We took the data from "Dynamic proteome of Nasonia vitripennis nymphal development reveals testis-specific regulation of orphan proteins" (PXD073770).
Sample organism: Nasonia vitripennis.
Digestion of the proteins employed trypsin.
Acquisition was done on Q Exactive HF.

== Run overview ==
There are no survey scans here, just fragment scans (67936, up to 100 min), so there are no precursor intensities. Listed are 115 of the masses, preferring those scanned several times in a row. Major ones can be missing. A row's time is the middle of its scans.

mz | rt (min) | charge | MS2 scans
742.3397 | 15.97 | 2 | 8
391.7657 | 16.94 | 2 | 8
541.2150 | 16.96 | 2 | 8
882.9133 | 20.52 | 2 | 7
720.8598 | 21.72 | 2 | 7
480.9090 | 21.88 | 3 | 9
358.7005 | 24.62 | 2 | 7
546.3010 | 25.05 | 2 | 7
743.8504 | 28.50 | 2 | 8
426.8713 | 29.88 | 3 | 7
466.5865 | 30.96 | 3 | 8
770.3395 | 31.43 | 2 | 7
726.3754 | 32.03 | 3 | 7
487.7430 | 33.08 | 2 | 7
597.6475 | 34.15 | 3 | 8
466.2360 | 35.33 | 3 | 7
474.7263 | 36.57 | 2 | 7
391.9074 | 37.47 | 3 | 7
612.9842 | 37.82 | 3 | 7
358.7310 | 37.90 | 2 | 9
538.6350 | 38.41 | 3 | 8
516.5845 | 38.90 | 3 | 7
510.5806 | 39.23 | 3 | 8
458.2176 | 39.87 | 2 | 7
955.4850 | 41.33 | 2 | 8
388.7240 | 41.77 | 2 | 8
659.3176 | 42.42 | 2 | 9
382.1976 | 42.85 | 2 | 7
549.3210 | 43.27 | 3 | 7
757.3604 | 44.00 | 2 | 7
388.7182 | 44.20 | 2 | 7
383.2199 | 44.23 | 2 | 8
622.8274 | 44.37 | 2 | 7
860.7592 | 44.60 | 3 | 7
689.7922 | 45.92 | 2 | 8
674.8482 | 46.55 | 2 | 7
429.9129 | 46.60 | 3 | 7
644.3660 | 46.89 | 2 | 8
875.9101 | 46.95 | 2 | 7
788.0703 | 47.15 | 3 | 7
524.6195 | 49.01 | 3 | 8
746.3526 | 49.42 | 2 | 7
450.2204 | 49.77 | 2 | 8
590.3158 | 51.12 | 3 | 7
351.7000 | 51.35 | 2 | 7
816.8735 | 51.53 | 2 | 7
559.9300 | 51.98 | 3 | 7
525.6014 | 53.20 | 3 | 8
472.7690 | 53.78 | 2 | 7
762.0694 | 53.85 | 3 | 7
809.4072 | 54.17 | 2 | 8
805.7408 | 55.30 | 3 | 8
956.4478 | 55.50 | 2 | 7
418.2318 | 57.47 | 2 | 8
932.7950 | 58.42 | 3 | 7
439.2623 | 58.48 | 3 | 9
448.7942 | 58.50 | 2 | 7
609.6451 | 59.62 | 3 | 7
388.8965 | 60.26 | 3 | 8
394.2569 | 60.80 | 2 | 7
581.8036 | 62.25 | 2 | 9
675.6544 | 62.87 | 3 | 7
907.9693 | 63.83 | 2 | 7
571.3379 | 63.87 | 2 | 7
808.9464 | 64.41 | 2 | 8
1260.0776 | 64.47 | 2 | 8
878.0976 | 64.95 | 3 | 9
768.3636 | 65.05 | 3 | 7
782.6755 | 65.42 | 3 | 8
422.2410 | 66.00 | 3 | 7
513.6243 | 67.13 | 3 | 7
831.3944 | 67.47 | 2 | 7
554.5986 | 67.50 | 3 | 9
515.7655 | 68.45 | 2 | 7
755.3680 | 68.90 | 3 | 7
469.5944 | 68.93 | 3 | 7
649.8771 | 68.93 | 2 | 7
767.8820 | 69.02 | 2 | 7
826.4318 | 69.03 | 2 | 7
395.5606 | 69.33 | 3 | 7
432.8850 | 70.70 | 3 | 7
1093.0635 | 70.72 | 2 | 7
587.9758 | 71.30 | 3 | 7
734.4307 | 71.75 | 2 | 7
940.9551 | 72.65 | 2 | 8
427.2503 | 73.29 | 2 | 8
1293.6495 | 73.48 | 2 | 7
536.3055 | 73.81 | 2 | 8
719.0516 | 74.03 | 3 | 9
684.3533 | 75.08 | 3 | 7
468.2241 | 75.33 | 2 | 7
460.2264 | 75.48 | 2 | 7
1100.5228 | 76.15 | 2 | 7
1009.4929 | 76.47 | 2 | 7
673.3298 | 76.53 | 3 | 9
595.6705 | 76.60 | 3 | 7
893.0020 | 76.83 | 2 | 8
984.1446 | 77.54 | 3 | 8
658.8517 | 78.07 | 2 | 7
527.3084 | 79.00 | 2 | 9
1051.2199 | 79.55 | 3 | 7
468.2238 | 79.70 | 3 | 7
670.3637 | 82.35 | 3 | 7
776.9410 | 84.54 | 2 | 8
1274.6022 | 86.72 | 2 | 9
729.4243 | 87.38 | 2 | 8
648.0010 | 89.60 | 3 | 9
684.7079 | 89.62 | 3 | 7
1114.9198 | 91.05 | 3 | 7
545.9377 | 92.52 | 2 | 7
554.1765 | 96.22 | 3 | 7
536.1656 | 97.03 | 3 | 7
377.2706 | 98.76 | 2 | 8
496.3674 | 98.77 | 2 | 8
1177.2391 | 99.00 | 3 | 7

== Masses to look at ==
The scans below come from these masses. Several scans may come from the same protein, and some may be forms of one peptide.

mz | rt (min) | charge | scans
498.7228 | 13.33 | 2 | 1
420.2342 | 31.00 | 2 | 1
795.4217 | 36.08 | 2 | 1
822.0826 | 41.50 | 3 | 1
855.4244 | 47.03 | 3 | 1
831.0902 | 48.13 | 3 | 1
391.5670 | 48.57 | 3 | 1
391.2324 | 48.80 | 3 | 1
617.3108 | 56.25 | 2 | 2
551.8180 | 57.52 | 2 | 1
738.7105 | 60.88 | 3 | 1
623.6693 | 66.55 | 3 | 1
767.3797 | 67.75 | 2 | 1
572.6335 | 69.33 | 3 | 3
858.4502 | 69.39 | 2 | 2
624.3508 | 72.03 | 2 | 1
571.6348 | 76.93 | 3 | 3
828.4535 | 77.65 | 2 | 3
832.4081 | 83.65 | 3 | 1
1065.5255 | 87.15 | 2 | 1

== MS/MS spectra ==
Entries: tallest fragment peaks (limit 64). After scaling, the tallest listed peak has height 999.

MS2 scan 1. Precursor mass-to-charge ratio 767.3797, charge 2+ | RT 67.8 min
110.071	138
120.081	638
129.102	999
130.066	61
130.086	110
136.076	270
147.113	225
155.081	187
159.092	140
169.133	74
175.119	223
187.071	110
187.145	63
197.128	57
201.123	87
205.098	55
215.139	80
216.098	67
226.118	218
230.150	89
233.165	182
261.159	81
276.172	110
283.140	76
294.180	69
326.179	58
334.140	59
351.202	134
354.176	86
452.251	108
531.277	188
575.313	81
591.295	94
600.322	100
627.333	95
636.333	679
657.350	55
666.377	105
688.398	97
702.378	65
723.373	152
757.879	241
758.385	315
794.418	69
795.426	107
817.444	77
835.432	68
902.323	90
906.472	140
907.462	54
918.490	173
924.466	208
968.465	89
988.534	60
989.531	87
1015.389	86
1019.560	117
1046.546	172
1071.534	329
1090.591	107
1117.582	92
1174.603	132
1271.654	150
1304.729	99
Labelled peaks: 147.11 y1, 294.18 y2, 351.20 y3, 452.25 y4, 666.38 y6, 795.43 y7, 924.47 y8, 1071.53 y9, 600.32 y10^2+, 187.07 b2, 334.14 b3, 129.10 y1-18, 130.09 y1-17, 276.17 y2-18, 591.30 b5-18, 757.88 precursor-18^2+, 120.08 imm F, 758.39 precursor-18^2+ iso1
Plausible peptides: {"EGFKFEETLTGFK picked at isotope +1": "90%"}
Protein: Phosphoglucomutase-2 (100117450, A0A7M7LLI5)

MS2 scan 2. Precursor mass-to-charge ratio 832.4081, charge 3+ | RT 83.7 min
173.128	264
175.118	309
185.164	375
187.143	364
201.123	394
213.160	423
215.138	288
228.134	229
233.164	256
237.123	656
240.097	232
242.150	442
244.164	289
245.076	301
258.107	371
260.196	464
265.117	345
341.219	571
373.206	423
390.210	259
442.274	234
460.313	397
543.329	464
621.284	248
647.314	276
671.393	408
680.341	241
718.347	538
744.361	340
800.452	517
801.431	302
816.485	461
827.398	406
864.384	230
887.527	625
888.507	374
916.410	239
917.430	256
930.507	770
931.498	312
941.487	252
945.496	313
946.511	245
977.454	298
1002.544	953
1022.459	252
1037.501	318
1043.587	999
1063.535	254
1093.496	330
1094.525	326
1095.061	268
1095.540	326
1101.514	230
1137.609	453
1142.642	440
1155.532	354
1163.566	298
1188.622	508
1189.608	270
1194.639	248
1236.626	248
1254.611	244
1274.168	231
Labelled peaks: 260.20 y2, 460.31 y4, 816.49 y7, 887.53 y8, 1002.54 y9, 1188.62 y10, 213.16 b2, 341.22 b3, 1063.54 b9, 185.16 a2
Plausible peptides: {"VLQLTTYDEDEWDADQLTVLK": "90%"}
Protein: Vinculin (A0A7M7QLC9)

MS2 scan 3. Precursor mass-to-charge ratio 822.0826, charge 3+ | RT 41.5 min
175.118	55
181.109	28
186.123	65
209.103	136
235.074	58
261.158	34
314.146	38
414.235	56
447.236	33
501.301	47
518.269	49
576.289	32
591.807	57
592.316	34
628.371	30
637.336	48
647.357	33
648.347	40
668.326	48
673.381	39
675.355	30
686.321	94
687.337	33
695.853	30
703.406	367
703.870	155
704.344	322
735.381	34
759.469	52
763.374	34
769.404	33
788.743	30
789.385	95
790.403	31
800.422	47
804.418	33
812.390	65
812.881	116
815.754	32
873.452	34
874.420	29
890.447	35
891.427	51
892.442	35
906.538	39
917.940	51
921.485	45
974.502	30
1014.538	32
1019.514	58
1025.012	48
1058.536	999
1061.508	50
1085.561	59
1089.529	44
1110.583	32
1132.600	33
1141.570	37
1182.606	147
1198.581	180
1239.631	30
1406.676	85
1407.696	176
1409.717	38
Labelled peaks: 501.30 y5, 648.35 y6, 763.37 y7, 891.43 y8, 1019.51 y9, 1132.60 y10, 917.94 y17^2+, 974.50 y18^2+, 1025.01 y19^2+, 1089.53 y20^2+, 414.24 b4, 628.37 b6, 1058.54 b20^2+, 815.75 precursor-17^3+
Plausible peptides: {"VGKETINSSDDALLKQDM[Oxidation]PGSLK picked at isotope +2": "98%"}
Protein: Vinculin (A0A7M7QLC9)

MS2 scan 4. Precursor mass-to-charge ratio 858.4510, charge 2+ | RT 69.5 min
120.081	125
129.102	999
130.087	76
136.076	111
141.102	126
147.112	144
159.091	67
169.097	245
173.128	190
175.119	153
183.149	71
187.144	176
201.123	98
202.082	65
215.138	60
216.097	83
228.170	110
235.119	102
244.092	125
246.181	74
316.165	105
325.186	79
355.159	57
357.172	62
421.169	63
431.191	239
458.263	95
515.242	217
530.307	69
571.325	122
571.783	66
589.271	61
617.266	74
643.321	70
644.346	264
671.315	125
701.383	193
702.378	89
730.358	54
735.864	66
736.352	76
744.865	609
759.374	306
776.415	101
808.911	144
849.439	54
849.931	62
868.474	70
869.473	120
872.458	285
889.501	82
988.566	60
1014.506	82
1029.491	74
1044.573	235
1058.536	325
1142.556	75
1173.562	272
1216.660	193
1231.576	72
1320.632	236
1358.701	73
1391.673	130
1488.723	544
Labelled peaks: 175.12 y1, 530.31 y5, 644.35 y6, 759.37 y7, 872.46 y8, 1058.54 y9, 1173.56 y10, 1320.63 y11, 1391.67 y12, 1488.72 y13, 744.87 y13^2+, 808.91 y14^2+, 228.17 b2, 735.86 y13-18^2+, 736.35 y13-17^2+, 849.44 precursor-18^2+, 849.93 precursor-17^2+, 141.10 int PA-28, 169.10 int PA, 316.17 int PAF, 431.19 int PAFD, 730.36 int PAFDWL, 120.08 imm F, 159.09 imm W
Plausible peptides: {"VKPAFDWLDNGNALR": "99%"}
Protein: Vinculin (A0A7M7QLC9)
Likely co-fragmented peptide: TIPHSVEQHVDIPMVLSAETQLK [z=3] - 147.11 y1, 215.14 b2, 776.42 y7, 889.50 y8, 988.57 y9, 1216.66 y11

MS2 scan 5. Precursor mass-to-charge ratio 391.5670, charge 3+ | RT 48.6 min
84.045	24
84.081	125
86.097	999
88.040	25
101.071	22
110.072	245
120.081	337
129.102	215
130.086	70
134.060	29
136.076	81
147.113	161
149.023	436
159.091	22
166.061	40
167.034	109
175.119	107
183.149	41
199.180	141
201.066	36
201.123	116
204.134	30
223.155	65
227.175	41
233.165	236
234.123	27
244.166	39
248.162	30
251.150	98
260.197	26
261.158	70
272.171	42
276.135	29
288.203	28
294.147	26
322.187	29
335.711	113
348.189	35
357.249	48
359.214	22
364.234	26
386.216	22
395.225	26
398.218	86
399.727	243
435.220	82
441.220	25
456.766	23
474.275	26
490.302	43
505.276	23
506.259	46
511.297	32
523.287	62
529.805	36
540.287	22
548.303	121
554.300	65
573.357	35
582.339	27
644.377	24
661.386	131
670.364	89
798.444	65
Labelled peaks: 147.11 y1, 204.13 y2, 348.19 y4, 435.22 y5, 548.30 y6, 661.39 y7, 798.44 y8, 399.73 y8^2+, 529.81 y10^2+, 261.16 b2, 511.30 b4, 129.10 y1-18, 130.09 y1-17, 322.19 y7-18^2+, 233.17 a2, 199.18 int II-28, 201.12 int IS, 223.16 int IH-28, 227.18 int II, 251.15 int IH, 364.23 int IHI, 398.22 int FIH, 84.08 imm K-17, 86.10 imm L/I, 110.07 imm H, 120.08 imm F
Plausible peptides: {"IFIHIISSGGK picked at isotope +1": "99%"}
Protein: Vinculin (A0A7M7QLC9)

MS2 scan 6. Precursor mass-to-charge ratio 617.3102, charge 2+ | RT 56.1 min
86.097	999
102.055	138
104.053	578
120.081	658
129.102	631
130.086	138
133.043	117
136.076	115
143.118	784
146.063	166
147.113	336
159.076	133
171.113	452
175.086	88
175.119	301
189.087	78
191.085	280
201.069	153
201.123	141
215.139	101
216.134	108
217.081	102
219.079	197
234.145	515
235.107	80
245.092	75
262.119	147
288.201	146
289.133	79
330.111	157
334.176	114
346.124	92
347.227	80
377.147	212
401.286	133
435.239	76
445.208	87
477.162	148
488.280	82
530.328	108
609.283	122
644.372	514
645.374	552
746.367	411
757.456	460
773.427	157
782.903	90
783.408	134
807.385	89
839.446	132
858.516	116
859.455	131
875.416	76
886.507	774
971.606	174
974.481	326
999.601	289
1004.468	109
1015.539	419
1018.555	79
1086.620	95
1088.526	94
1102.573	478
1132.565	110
Labelled peaks: 175.12 y1, 288.20 y2, 401.29 y3, 530.33 y4, 644.37 y5, 757.46 y6, 886.51 y7, 1015.54 y8, 1102.57 y9, 219.08 b2, 477.16 b4, 435.24 y7-17^2+, 201.07 b2-18, 330.11 b3-18, 191.09 a2, 346.12 int SEE, 86.10 imm L/I, 102.06 imm E, 104.05 imm M
Plausible peptides: {"MSEEINEIIR": "99%"}
Protein: Vinculin (A0A7M7QLC9)
Likely co-fragmented peptide: FNDIEEAIER [z=2] - 262.12 b2, 377.15 b3, 488.28 y4, 746.37 y6, 859.46 y7, 974.48 y8, 1088.53 y9

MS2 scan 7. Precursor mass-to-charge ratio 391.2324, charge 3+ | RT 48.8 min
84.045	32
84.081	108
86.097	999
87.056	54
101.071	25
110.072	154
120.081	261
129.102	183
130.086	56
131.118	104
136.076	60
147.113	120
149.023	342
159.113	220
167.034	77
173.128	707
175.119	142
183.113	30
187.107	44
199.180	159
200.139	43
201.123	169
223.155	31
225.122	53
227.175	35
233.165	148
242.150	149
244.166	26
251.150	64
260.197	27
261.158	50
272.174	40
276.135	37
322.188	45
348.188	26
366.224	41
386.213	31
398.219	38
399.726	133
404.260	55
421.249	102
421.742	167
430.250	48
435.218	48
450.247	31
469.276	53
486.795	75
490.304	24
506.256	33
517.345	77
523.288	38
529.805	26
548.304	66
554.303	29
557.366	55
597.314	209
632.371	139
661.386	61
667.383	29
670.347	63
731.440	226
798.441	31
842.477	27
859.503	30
Labelled peaks: 147.11 y1, 348.19 y4, 435.22 y5, 548.30 y6, 661.39 y7, 798.44 y8, 399.73 y8^2+, 529.81 y10^2+, 261.16 b2, 129.10 y1-18, 130.09 y1-17, 187.11 y2-17, 322.19 y7-18^2+, 233.17 a2, 398.22 int FIH, 84.08 imm K-17, 86.10 imm L/I, 110.07 imm H, 120.08 imm F
Plausible peptides: {"IFIHIISSGGK": "99%"}
Protein: Vinculin (A0A7M7QLC9)
Likely co-fragmented peptide: SLLQVDLTKR [z=3] - 175.12 y1, 201.12 b2, 404.26 y3, 517.35 y4, 632.37 y5, 731.44 y6, 859.50 y7

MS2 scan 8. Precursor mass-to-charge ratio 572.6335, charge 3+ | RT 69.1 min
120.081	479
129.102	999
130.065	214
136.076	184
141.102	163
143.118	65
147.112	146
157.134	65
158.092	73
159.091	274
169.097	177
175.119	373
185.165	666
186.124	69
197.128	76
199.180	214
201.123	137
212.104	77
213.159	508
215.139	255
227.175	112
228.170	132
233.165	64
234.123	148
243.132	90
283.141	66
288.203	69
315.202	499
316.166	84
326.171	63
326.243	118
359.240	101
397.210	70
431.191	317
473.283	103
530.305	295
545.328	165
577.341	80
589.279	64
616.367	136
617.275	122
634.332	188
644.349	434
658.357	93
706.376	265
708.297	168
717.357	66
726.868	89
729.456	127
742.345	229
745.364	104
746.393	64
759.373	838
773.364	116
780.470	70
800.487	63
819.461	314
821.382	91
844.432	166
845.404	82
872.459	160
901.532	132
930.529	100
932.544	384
Same neutral mass as scan 4, in a different charge state and at about the same time. Recurring here: that scan's b2, y1, y5, y6, y7 and y8.
Labelled peaks: 175.12 y1, 288.20 y2, 359.24 y3, 473.28 y4, 530.31 y5, 644.35 y6, 759.37 y7, 872.46 y8, 228.17 b2, 658.36 b6, 844.43 b7, 158.09 y1-17, 742.35 y7-17, 316.17 int PAF, 431.19 int PAFD, 617.28 int PAFDW, 120.08 imm F, 159.09 imm W
Plausible peptides: {"VKPAFDWLDNGNALR": "99%"}
Protein: Vinculin (A0A7M7QLC9)
Likely co-fragmented peptide: IVILEYVPAK [z=2] - 147.11 y1, 213.16 b2, 315.20 y3, 326.24 b3, 706.38 y6, 819.46 y7, 932.54 y8

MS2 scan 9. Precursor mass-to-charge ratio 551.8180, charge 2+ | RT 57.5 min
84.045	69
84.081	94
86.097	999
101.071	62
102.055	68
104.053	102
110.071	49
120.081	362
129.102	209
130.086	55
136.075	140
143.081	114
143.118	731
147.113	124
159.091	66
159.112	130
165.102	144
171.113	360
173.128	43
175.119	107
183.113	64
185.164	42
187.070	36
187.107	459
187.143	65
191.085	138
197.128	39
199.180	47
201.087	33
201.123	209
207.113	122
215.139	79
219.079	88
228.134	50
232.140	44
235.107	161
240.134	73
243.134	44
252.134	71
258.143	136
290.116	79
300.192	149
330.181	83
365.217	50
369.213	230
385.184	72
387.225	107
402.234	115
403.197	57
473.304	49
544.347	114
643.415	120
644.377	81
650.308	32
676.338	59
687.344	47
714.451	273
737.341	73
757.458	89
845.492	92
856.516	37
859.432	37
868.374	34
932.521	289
Labelled peaks: 147.11 y1, 473.30 y4, 544.35 y5, 643.42 y6, 714.45 y7, 845.49 y8, 932.52 y9, 171.11 b2, 258.14 b3, 129.10 y1-18, 130.09 y1-17, 240.13 b3-18, 143.12 a2, 159.11 int VS-28, 187.11 int VS, 191.09 int SM-28, 219.08 int SM, 228.13 int NL, 290.12 int SMA, 84.08 imm K-17, 86.10 imm L/I, 104.05 imm M
Plausible peptides: {"AVSMAVANLVK": "99%"}
Protein: Vinculin (A0A7M7QLC9)

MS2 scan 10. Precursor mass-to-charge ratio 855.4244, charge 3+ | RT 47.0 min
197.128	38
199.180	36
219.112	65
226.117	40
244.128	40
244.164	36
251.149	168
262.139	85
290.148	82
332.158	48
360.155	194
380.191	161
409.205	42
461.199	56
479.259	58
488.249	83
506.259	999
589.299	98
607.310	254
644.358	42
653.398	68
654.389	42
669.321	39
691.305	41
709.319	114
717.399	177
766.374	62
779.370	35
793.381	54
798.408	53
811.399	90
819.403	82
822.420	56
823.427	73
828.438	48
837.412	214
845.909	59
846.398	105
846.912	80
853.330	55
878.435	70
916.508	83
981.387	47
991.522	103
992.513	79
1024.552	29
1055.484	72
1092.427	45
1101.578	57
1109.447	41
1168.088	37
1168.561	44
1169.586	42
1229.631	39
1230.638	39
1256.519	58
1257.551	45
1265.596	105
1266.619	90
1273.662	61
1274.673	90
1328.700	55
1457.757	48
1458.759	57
Labelled peaks: -
Plausible peptides: no confident match

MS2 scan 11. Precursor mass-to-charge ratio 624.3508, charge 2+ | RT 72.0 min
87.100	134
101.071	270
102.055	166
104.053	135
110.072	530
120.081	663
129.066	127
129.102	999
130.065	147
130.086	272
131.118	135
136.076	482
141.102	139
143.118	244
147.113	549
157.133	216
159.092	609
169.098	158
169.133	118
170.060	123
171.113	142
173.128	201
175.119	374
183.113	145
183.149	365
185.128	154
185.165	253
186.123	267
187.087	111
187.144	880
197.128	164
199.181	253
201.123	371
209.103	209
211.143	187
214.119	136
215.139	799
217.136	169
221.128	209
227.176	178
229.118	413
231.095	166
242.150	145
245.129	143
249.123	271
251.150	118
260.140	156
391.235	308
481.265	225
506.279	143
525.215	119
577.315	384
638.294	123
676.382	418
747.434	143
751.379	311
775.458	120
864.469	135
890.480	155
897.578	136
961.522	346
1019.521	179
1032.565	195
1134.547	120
Labelled peaks: 147.11 y1, 525.22 y4, 638.29 y5, 751.38 y6, 864.47 y7, 961.52 y8, 481.27 y8^2+, 1032.57 y9, 215.14 b2, 129.10 y1-18, 130.09 y1-17, 197.13 b2-18, 187.14 a2, 104.05 imm M
Plausible peptides: {"TLAPILIC[Carbamidomethyl]SMK picked at isotope +1": "99%"}
Protein: Vinculin (A0A7M7QLC9)

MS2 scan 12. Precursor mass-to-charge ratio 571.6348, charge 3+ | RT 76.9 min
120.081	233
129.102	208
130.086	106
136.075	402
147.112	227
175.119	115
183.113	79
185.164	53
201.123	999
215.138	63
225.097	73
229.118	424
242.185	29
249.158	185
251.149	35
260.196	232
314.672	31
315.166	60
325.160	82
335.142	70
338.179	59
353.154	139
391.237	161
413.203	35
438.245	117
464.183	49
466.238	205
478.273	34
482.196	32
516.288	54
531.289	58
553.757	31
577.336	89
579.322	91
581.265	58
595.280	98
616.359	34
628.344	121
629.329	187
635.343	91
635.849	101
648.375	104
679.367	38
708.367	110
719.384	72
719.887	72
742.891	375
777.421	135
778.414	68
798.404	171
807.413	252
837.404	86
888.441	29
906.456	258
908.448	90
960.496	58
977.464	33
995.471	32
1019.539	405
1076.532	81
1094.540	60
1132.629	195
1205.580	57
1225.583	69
Labelled peaks: 147.11 y1, 260.20 y2, 391.24 y3, 577.34 y5, 648.38 y6, 777.42 y7, 906.46 y8, 1019.54 y9, 1132.63 y10, 635.34 y11^2+, 742.89 y14^2+, 807.41 y15^2+, 229.12 b2, 581.27 b6, 129.10 y1-18, 130.09 y1-17, 242.19 y2-18, 888.44 y8-18, 798.40 y15-18^2+, 1205.58 b12-18, 201.12 a2, 225.10 int SH, 251.15 int HL, 338.18 int SHL, 353.15 int GASH, 635.85 y11^2+ iso1
Plausible peptides: {"VEGASHLLEEASVMLK": "99%"}
Protein: Vinculin (A0A7M7QLC9)

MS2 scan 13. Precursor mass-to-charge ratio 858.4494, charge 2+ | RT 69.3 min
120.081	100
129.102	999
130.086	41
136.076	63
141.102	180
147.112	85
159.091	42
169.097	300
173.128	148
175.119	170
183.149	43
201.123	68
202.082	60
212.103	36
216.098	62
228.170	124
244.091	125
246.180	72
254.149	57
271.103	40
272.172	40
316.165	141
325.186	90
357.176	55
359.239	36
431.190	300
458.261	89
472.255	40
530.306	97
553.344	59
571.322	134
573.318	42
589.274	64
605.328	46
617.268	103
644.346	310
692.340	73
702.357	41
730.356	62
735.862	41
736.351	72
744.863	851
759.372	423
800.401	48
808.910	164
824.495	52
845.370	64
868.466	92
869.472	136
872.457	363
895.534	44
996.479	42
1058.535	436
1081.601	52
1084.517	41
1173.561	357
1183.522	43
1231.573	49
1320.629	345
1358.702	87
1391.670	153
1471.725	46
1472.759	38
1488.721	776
The same precursor as scan 4 and at about the same time. The peaks in common include scan 4's y8, y9, y10, y11, y12, y13, y13^2+ and y14^2+.
Labelled peaks: 175.12 y1, 359.24 y3, 530.31 y5, 644.35 y6, 759.37 y7, 872.46 y8, 1058.54 y9, 1173.56 y10, 1320.63 y11, 1391.67 y12, 1488.72 y13, 744.86 y13^2+, 808.91 y14^2+, 228.17 b2, 735.86 y13-18^2+, 736.35 y13-17^2+, 800.40 y14-17^2+, 141.10 int PA-28, 169.10 int PA, 316.17 int PAF, 431.19 int PAFD, 617.27 int PAFDW, 730.36 int PAFDWL, 120.08 imm F, 159.09 imm W
Plausible peptides: {"VKPAFDWLDNGNALR": "99%"}
Protein: Vinculin (A0A7M7QLC9)

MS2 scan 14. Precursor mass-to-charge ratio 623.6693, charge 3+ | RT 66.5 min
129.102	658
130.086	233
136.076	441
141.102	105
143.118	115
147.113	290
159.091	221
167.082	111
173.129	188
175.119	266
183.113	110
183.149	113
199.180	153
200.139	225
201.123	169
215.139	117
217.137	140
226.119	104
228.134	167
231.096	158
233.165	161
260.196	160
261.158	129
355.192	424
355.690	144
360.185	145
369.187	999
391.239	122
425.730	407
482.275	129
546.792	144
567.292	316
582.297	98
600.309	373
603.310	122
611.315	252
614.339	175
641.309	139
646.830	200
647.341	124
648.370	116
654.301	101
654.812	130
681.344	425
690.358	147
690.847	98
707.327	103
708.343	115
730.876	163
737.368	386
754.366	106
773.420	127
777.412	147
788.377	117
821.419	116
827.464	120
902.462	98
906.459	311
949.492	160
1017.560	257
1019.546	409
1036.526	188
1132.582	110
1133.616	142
Against scan 12, the neutral mass is about 156.10 Da heavier. Recurring here: that scan's y1, y2, y3, y6, y7, y8 and y9. Shifted by that mass: scan 12's b6 to 737.37 (b7 here).
Labelled peaks: 147.11 y1, 260.20 y2, 391.24 y3, 648.37 y6, 777.41 y7, 906.46 y8, 1019.55 y9, 600.31 b6, 737.37 b7, 369.19 b7^2+, 425.73 b8^2+, 482.28 b9^2+, 546.79 b10^2+, 611.32 b11^2+, 646.83 b12^2+, 690.36 b13^2+, 129.10 y1-18, 130.09 y1-17, 582.30 b6-18, 360.19 b7-18^2+, 681.34 b13-18^2+, 730.88 b14-18^2+
Plausible peptides: {"RVEGASHLLEEASVMLK": "99%"}
Protein: Vinculin (A0A7M7QLC9)

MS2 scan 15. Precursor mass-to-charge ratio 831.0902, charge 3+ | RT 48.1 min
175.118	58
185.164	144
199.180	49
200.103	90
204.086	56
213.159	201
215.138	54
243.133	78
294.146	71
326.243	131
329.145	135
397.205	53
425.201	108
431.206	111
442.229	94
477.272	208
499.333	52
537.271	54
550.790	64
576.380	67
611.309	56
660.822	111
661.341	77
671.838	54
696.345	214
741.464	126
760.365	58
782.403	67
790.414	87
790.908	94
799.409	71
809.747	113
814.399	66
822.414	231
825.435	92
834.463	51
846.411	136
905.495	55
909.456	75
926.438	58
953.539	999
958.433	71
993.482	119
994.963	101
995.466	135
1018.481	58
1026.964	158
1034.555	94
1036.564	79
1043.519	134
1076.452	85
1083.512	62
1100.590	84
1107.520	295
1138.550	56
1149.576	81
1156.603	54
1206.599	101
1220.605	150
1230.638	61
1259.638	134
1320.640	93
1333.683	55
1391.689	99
Labelled peaks: 499.33 y4, 741.46 y6, 953.54 y8, 477.27 y8^2+, 1100.59 y9, 550.79 y9^2+, 671.84 y12^2+, 958.43 y17^2+, 1026.96 y18^2+, 1083.51 y19^2+, 760.37 y20^3+, 213.16 b2, 326.24 b3, 576.38 b5, 834.46 b7, 905.50 b8, 1034.56 b9, 1149.58 b10, 1206.60 b11, 1320.64 b12, 660.82 b12^2+, 1391.69 b13, 696.35 b13^2+, 926.44 y17-64^2+, 994.96 y18-64^2+, 185.16 a2, 809.75 precursor-64^3+, 215.14 int LE-28, 243.13 int LE, 611.31 int PDLER, 995.47 y18-64^2+ iso1
Plausible peptides: {"LVILHEEAEDGNAM[Oxidation]PDLERPVK": "99%"}
Protein: Vinculin (A0A7M7QLC9)

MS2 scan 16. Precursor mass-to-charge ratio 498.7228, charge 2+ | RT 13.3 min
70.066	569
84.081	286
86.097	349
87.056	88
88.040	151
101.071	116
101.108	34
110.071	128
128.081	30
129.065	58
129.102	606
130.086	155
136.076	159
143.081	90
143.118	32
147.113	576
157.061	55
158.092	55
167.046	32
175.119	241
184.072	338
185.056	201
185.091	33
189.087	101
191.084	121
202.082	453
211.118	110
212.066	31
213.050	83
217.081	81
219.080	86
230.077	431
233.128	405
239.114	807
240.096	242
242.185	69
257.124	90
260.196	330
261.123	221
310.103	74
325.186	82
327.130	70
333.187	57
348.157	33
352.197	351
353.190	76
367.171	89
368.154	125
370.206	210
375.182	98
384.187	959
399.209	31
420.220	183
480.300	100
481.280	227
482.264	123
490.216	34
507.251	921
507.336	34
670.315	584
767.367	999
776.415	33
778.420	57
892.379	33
Labelled peaks: 175.12 y1, 333.19 y3, 420.22 y4, 507.25 y5, 670.32 y6, 767.37 y7, 384.19 y7^2+, 230.08 b2, 327.13 b3, 158.09 y1-17, 375.18 y7-18^2+, 212.07 b2-18, 213.05 b2-17, 310.10 b3-17, 87.06 a1, 202.08 a2, 233.13 int PY-28, 261.12 int PY, 348.16 int PYS, 70.07 imm P, 88.04 imm D, 136.08 imm Y
Plausible peptides: {"NDPYSSSAR": "99%"}
Protein: Vinculin (A0A7M7QLC9)

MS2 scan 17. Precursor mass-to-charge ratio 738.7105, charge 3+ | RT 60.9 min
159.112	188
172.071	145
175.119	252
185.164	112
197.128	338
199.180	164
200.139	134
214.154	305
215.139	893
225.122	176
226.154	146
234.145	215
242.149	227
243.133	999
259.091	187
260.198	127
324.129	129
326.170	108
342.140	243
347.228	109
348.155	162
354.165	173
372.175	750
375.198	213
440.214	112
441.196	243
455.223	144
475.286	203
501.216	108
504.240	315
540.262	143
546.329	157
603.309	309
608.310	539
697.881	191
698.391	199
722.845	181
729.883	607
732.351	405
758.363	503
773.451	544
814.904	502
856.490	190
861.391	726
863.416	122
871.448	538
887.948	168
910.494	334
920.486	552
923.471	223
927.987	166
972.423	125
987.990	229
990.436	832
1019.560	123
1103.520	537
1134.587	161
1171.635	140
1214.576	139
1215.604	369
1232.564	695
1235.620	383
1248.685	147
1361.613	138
Labelled peaks: 159.11 y3^2+, 1215.60 y11, 608.31 y11^2+, 722.85 y13^2+, 758.36 y14^2+, 814.90 y15^2+, 871.45 y16^2+, 927.99 y17^2+, 172.07 b2, 342.14 b4-18, 455.22 b5-18
Plausible peptides: {"NGSTIILANDPDADRLAC[Carbamidomethyl]AVK": "90%"}
Protein: Phosphoglucomutase-2 (100117450, A0A7M7LLI5)
Likely co-fragmented peptide: QLTDVM[Oxidation]GGLAGALSK [z=2] - 234.15 y2, 242.15 b2, 347.23 y3, 475.29 y5, 773.45 y9, 920.49 y10, 1134.59 y12, 1235.62 y13

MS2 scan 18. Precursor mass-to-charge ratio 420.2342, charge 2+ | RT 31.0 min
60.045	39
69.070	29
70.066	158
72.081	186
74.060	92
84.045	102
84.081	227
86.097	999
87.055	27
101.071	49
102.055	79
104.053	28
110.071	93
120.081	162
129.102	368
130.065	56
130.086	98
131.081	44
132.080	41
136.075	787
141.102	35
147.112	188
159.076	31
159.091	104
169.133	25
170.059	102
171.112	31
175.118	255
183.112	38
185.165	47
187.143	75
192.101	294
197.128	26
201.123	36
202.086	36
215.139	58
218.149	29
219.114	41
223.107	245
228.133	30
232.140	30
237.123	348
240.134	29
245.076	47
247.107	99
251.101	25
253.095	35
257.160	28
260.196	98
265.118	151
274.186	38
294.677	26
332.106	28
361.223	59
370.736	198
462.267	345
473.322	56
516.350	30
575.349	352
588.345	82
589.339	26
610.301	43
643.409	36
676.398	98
Labelled peaks: 175.12 y1, 274.19 y2, 462.27 y4, 575.35 y5, 676.40 y6, 265.12 b2, 257.16 y2-17, 247.11 b2-18, 237.12 a2, 187.14 int TI-28, 197.13 int TI-18, 215.14 int TI, 60.05 imm S, 72.08 imm V, 74.06 imm T, 86.10 imm L/I, 136.08 imm Y
Plausible peptides: {"YTITSVR": "99%"}
Protein: Phosphoglucomutase-2 (100117450, A0A7M7LLI5)

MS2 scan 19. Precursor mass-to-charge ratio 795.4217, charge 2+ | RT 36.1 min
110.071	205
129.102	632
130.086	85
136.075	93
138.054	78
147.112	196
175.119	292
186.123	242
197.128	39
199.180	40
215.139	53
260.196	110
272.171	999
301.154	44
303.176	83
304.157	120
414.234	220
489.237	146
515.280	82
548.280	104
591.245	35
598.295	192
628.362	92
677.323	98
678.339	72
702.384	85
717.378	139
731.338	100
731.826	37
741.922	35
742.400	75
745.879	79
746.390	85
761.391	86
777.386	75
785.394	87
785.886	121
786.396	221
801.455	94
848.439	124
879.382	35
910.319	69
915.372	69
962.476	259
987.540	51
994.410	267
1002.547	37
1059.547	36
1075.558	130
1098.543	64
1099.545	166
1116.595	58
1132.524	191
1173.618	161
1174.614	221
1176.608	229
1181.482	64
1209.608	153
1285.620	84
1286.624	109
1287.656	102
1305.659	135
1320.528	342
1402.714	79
Labelled peaks: 147.11 y1, 260.20 y2, 761.39 y7, 848.44 y8, 962.48 y9, 1075.56 y10, 1176.61 y11, 1305.66 y12, 717.38 y13^2+, 745.88 y14^2+, 414.23 b4, 515.28 b5, 628.36 b6, 742.40 b7, 130.09 y1-17, 1287.66 y12-18, 129.10 a2
Plausible peptides: {"VGKETINSSDDALLK": "99%"}
Protein: Vinculin (A0A7M7QLC9)

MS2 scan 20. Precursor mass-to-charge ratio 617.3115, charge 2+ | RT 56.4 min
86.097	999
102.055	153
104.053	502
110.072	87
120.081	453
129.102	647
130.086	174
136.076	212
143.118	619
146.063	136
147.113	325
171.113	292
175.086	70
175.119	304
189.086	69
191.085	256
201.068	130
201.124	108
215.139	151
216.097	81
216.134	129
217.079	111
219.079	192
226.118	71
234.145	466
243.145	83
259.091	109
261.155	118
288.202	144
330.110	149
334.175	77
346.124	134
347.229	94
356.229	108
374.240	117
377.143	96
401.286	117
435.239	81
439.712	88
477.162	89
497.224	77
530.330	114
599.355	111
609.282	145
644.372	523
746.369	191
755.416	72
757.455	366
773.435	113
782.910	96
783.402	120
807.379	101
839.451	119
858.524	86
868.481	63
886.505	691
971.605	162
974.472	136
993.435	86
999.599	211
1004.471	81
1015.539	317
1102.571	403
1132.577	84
Same precursor as scan 6 and at about the same time. Recurring here: that scan's y2, y3, y4, y5, y6, y7, y8 and y9.
Labelled peaks: 175.12 y1, 288.20 y2, 401.29 y3, 530.33 y4, 644.37 y5, 757.46 y6, 886.51 y7, 1015.54 y8, 1102.57 y9, 219.08 b2, 477.16 b4, 868.48 y7-18, 435.24 y7-17^2+, 201.07 b2-18, 330.11 b3-18, 191.09 a2, 189.09 int SE-28, 217.08 int SE, 259.09 int EE, 346.12 int SEE, 86.10 imm L/I, 102.06 imm E, 104.05 imm M
Plausible peptides: {"MSEEINEIIR": "99%"}
Protein: Vinculin (A0A7M7QLC9)

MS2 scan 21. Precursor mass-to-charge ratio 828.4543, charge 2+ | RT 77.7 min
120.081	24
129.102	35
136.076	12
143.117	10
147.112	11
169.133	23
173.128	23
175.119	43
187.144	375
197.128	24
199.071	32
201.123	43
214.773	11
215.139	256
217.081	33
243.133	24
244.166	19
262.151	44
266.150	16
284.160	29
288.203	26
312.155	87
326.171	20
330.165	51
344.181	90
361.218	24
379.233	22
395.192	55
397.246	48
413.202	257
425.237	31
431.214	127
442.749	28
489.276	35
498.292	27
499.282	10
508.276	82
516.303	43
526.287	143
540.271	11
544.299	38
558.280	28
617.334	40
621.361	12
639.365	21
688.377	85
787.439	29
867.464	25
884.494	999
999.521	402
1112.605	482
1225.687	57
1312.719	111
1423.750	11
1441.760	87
Labelled peaks: 175.12 y1, 262.15 y2, 361.22 y3, 489.28 y4, 617.33 y5, 688.38 y6, 787.44 y7, 884.49 y8, 442.75 y8^2+, 999.52 y9, 1112.61 y10, 1225.69 y11, 1312.72 y12, 1441.76 y13, 215.14 b2, 344.18 b3, 431.21 b4, 544.30 b5, 867.46 y8-17, 1423.75 y13-18, 197.13 b2-18, 326.17 b3-18, 413.20 b4-18, 526.29 b5-18, 639.37 b6-18, 187.14 a2, 516.30 a5, 173.13 int SI-28, 199.07 int ES-18, 201.12 int SI, 217.08 int ES, 243.13 int IE, 312.16 int DPV, 330.17 int IES, 425.24 int LDPV
Plausible peptides: {"TIESILDPVAQQVSR": "99%"}
Protein: Vinculin (A0A7M7QLC9)

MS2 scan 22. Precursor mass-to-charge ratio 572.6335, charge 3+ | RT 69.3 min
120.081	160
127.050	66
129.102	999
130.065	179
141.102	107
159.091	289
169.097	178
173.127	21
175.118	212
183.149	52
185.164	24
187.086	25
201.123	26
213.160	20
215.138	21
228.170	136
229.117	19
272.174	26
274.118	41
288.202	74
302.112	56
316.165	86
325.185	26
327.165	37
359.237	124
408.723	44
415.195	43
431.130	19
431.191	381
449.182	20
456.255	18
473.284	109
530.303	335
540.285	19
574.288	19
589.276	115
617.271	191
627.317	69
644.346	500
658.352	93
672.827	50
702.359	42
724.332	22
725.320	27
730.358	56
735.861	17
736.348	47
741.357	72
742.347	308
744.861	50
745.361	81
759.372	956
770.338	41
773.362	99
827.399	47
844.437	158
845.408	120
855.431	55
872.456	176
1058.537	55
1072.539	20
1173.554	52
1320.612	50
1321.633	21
Same precursor as scan 8 and at about the same time. The peaks in common include that scan's y1, y2, y3, y4, y5, y6, y7 and y8.
Labelled peaks: 175.12 y1, 288.20 y2, 359.24 y3, 473.28 y4, 530.30 y5, 644.35 y6, 759.37 y7, 872.46 y8, 1058.54 y9, 1173.55 y10, 1320.61 y11, 744.86 y13^2+, 228.17 b2, 658.35 b6, 844.44 b7, 1072.54 b9, 456.26 y4-17, 627.32 y6-17, 741.36 y7-18, 742.35 y7-17, 855.43 y8-17, 735.86 y13-18^2+, 736.35 y13-17^2+, 827.40 b7-17, 141.10 int PA-28, 169.10 int PA, 201.12 int LD-28, 229.12 int LD, 274.12 int DW-28, 302.11 int DW, 316.17 int PAF, 415.20 int DWL, 431.19 int PAFD, 449.18 int FDW, 617.27 int PAFDW, 730.36 int PAFDWL, 120.08 imm F, 159.09 imm W, 745.36 y13^2+ iso1
Plausible peptides: {"VKPAFDWLDNGNALR": "98%"}
Protein: Vinculin (A0A7M7QLC9)

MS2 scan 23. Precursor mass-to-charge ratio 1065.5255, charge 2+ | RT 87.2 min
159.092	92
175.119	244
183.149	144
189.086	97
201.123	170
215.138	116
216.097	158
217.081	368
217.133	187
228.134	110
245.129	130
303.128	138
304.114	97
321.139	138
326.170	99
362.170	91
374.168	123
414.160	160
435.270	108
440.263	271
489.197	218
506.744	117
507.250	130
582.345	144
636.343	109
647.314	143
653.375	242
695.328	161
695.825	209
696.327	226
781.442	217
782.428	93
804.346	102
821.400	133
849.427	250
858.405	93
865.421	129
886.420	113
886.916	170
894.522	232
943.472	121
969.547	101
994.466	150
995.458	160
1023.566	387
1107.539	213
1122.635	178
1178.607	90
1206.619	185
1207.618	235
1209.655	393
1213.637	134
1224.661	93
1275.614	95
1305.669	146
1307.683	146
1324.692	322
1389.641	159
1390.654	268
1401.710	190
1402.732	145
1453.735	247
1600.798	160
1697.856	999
Labelled peaks: 175.12 y1, 435.27 y3, 582.35 y4, 653.38 y5, 781.44 y6, 894.52 y7, 1023.57 y8, 1122.64 y9, 1209.66 y10, 1324.69 y11, 1453.74 y12, 1600.80 y13, 1697.86 y14, 849.43 y14^2+, 217.08 b2, 304.11 b3, 636.34 y5-17, 1307.68 y11-17, 414.16 b4-18, 189.09 a2, 216.10 int SQ, 217.13 int PF-28, 245.13 int PF, 489.20 int PFED
Plausible peptides: {"TDSQPFEDSVELQAFFLR picked at isotope +1": "90%"}
Protein: Protein polybromo-1 (A0A7M7QTG4)

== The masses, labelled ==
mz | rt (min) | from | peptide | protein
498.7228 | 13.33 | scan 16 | NDPYSSSAR | Vinculin (A0A7M7QLC9)
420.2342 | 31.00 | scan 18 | YTITSVR | Phosphoglucomutase-2 (A0A7M7LLI5)
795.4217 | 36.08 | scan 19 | VGKETINSSDDALLK | Vinculin (A0A7M7QLC9)
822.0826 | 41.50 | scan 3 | VGKETINSSDDALLKQDM[Oxidation]PGSLK picked at isotope +2 | Vinculin (A0A7M7QLC9)
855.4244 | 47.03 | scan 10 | unknown | -
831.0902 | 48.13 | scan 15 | LVILHEEAEDGNAM[Oxidation]PDLERPVK | Vinculin (A0A7M7QLC9)
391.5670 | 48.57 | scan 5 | IFIHIISSGGK picked at isotope +1 | Vinculin (A0A7M7QLC9)
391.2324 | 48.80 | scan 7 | IFIHIISSGGK | Vinculin (A0A7M7QLC9)
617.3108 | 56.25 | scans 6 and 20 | MSEEINEIIR | Vinculin (A0A7M7QLC9)
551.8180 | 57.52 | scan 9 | AVSMAVANLVK | Vinculin (A0A7M7QLC9)
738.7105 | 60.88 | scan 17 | NGSTIILANDPDADRLAC[Carbamidomethyl]AVK | Phosphoglucomutase-2 (A0A7M7LLI5)
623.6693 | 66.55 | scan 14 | RVEGASHLLEEASVMLK | Vinculin (A0A7M7QLC9)
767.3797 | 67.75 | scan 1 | EGFKFEETLTGFK picked at isotope +1 | Phosphoglucomutase-2 (A0A7M7LLI5)
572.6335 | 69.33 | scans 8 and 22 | VKPAFDWLDNGNALR | Vinculin (A0A7M7QLC9)
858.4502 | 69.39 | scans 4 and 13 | VKPAFDWLDNGNALR | Vinculin (A0A7M7QLC9)
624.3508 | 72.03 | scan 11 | TLAPILIC[Carbamidomethyl]SMK picked at isotope +1 | Vinculin (A0A7M7QLC9)
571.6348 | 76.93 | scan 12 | VEGASHLLEEASVMLK | Vinculin (A0A7M7QLC9)
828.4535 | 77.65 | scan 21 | TIESILDPVAQQVSR | Vinculin (A0A7M7QLC9)
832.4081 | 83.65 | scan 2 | VLQLTTYDEDEWDADQLTVLK | Vinculin (A0A7M7QLC9)
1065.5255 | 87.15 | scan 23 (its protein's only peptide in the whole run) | TDSQPFEDSVELQAFFLR picked at isotope +1 | Protein polybromo-1 (A0A7M7QTG4) (rests on one peptide)

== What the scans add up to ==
- Scans 1, 17 and 18: 3 peptides of Phosphoglucomutase-2 (100117450, A0A7M7LLI5). These scans cover residues 304-324, 381-393 and 506-512 of its 605 residues.
- Scans 2, 3, 4, 5, 6, 7, 8, 9, 11, 12, 13, 14, 15, 16, 19, 20, 21 and 22: 13 peptides of Vinculin (A0A7M7QLC9). These scans cover residues 8-104, 199-220, 236-266 and 276-290 of its 988 residues.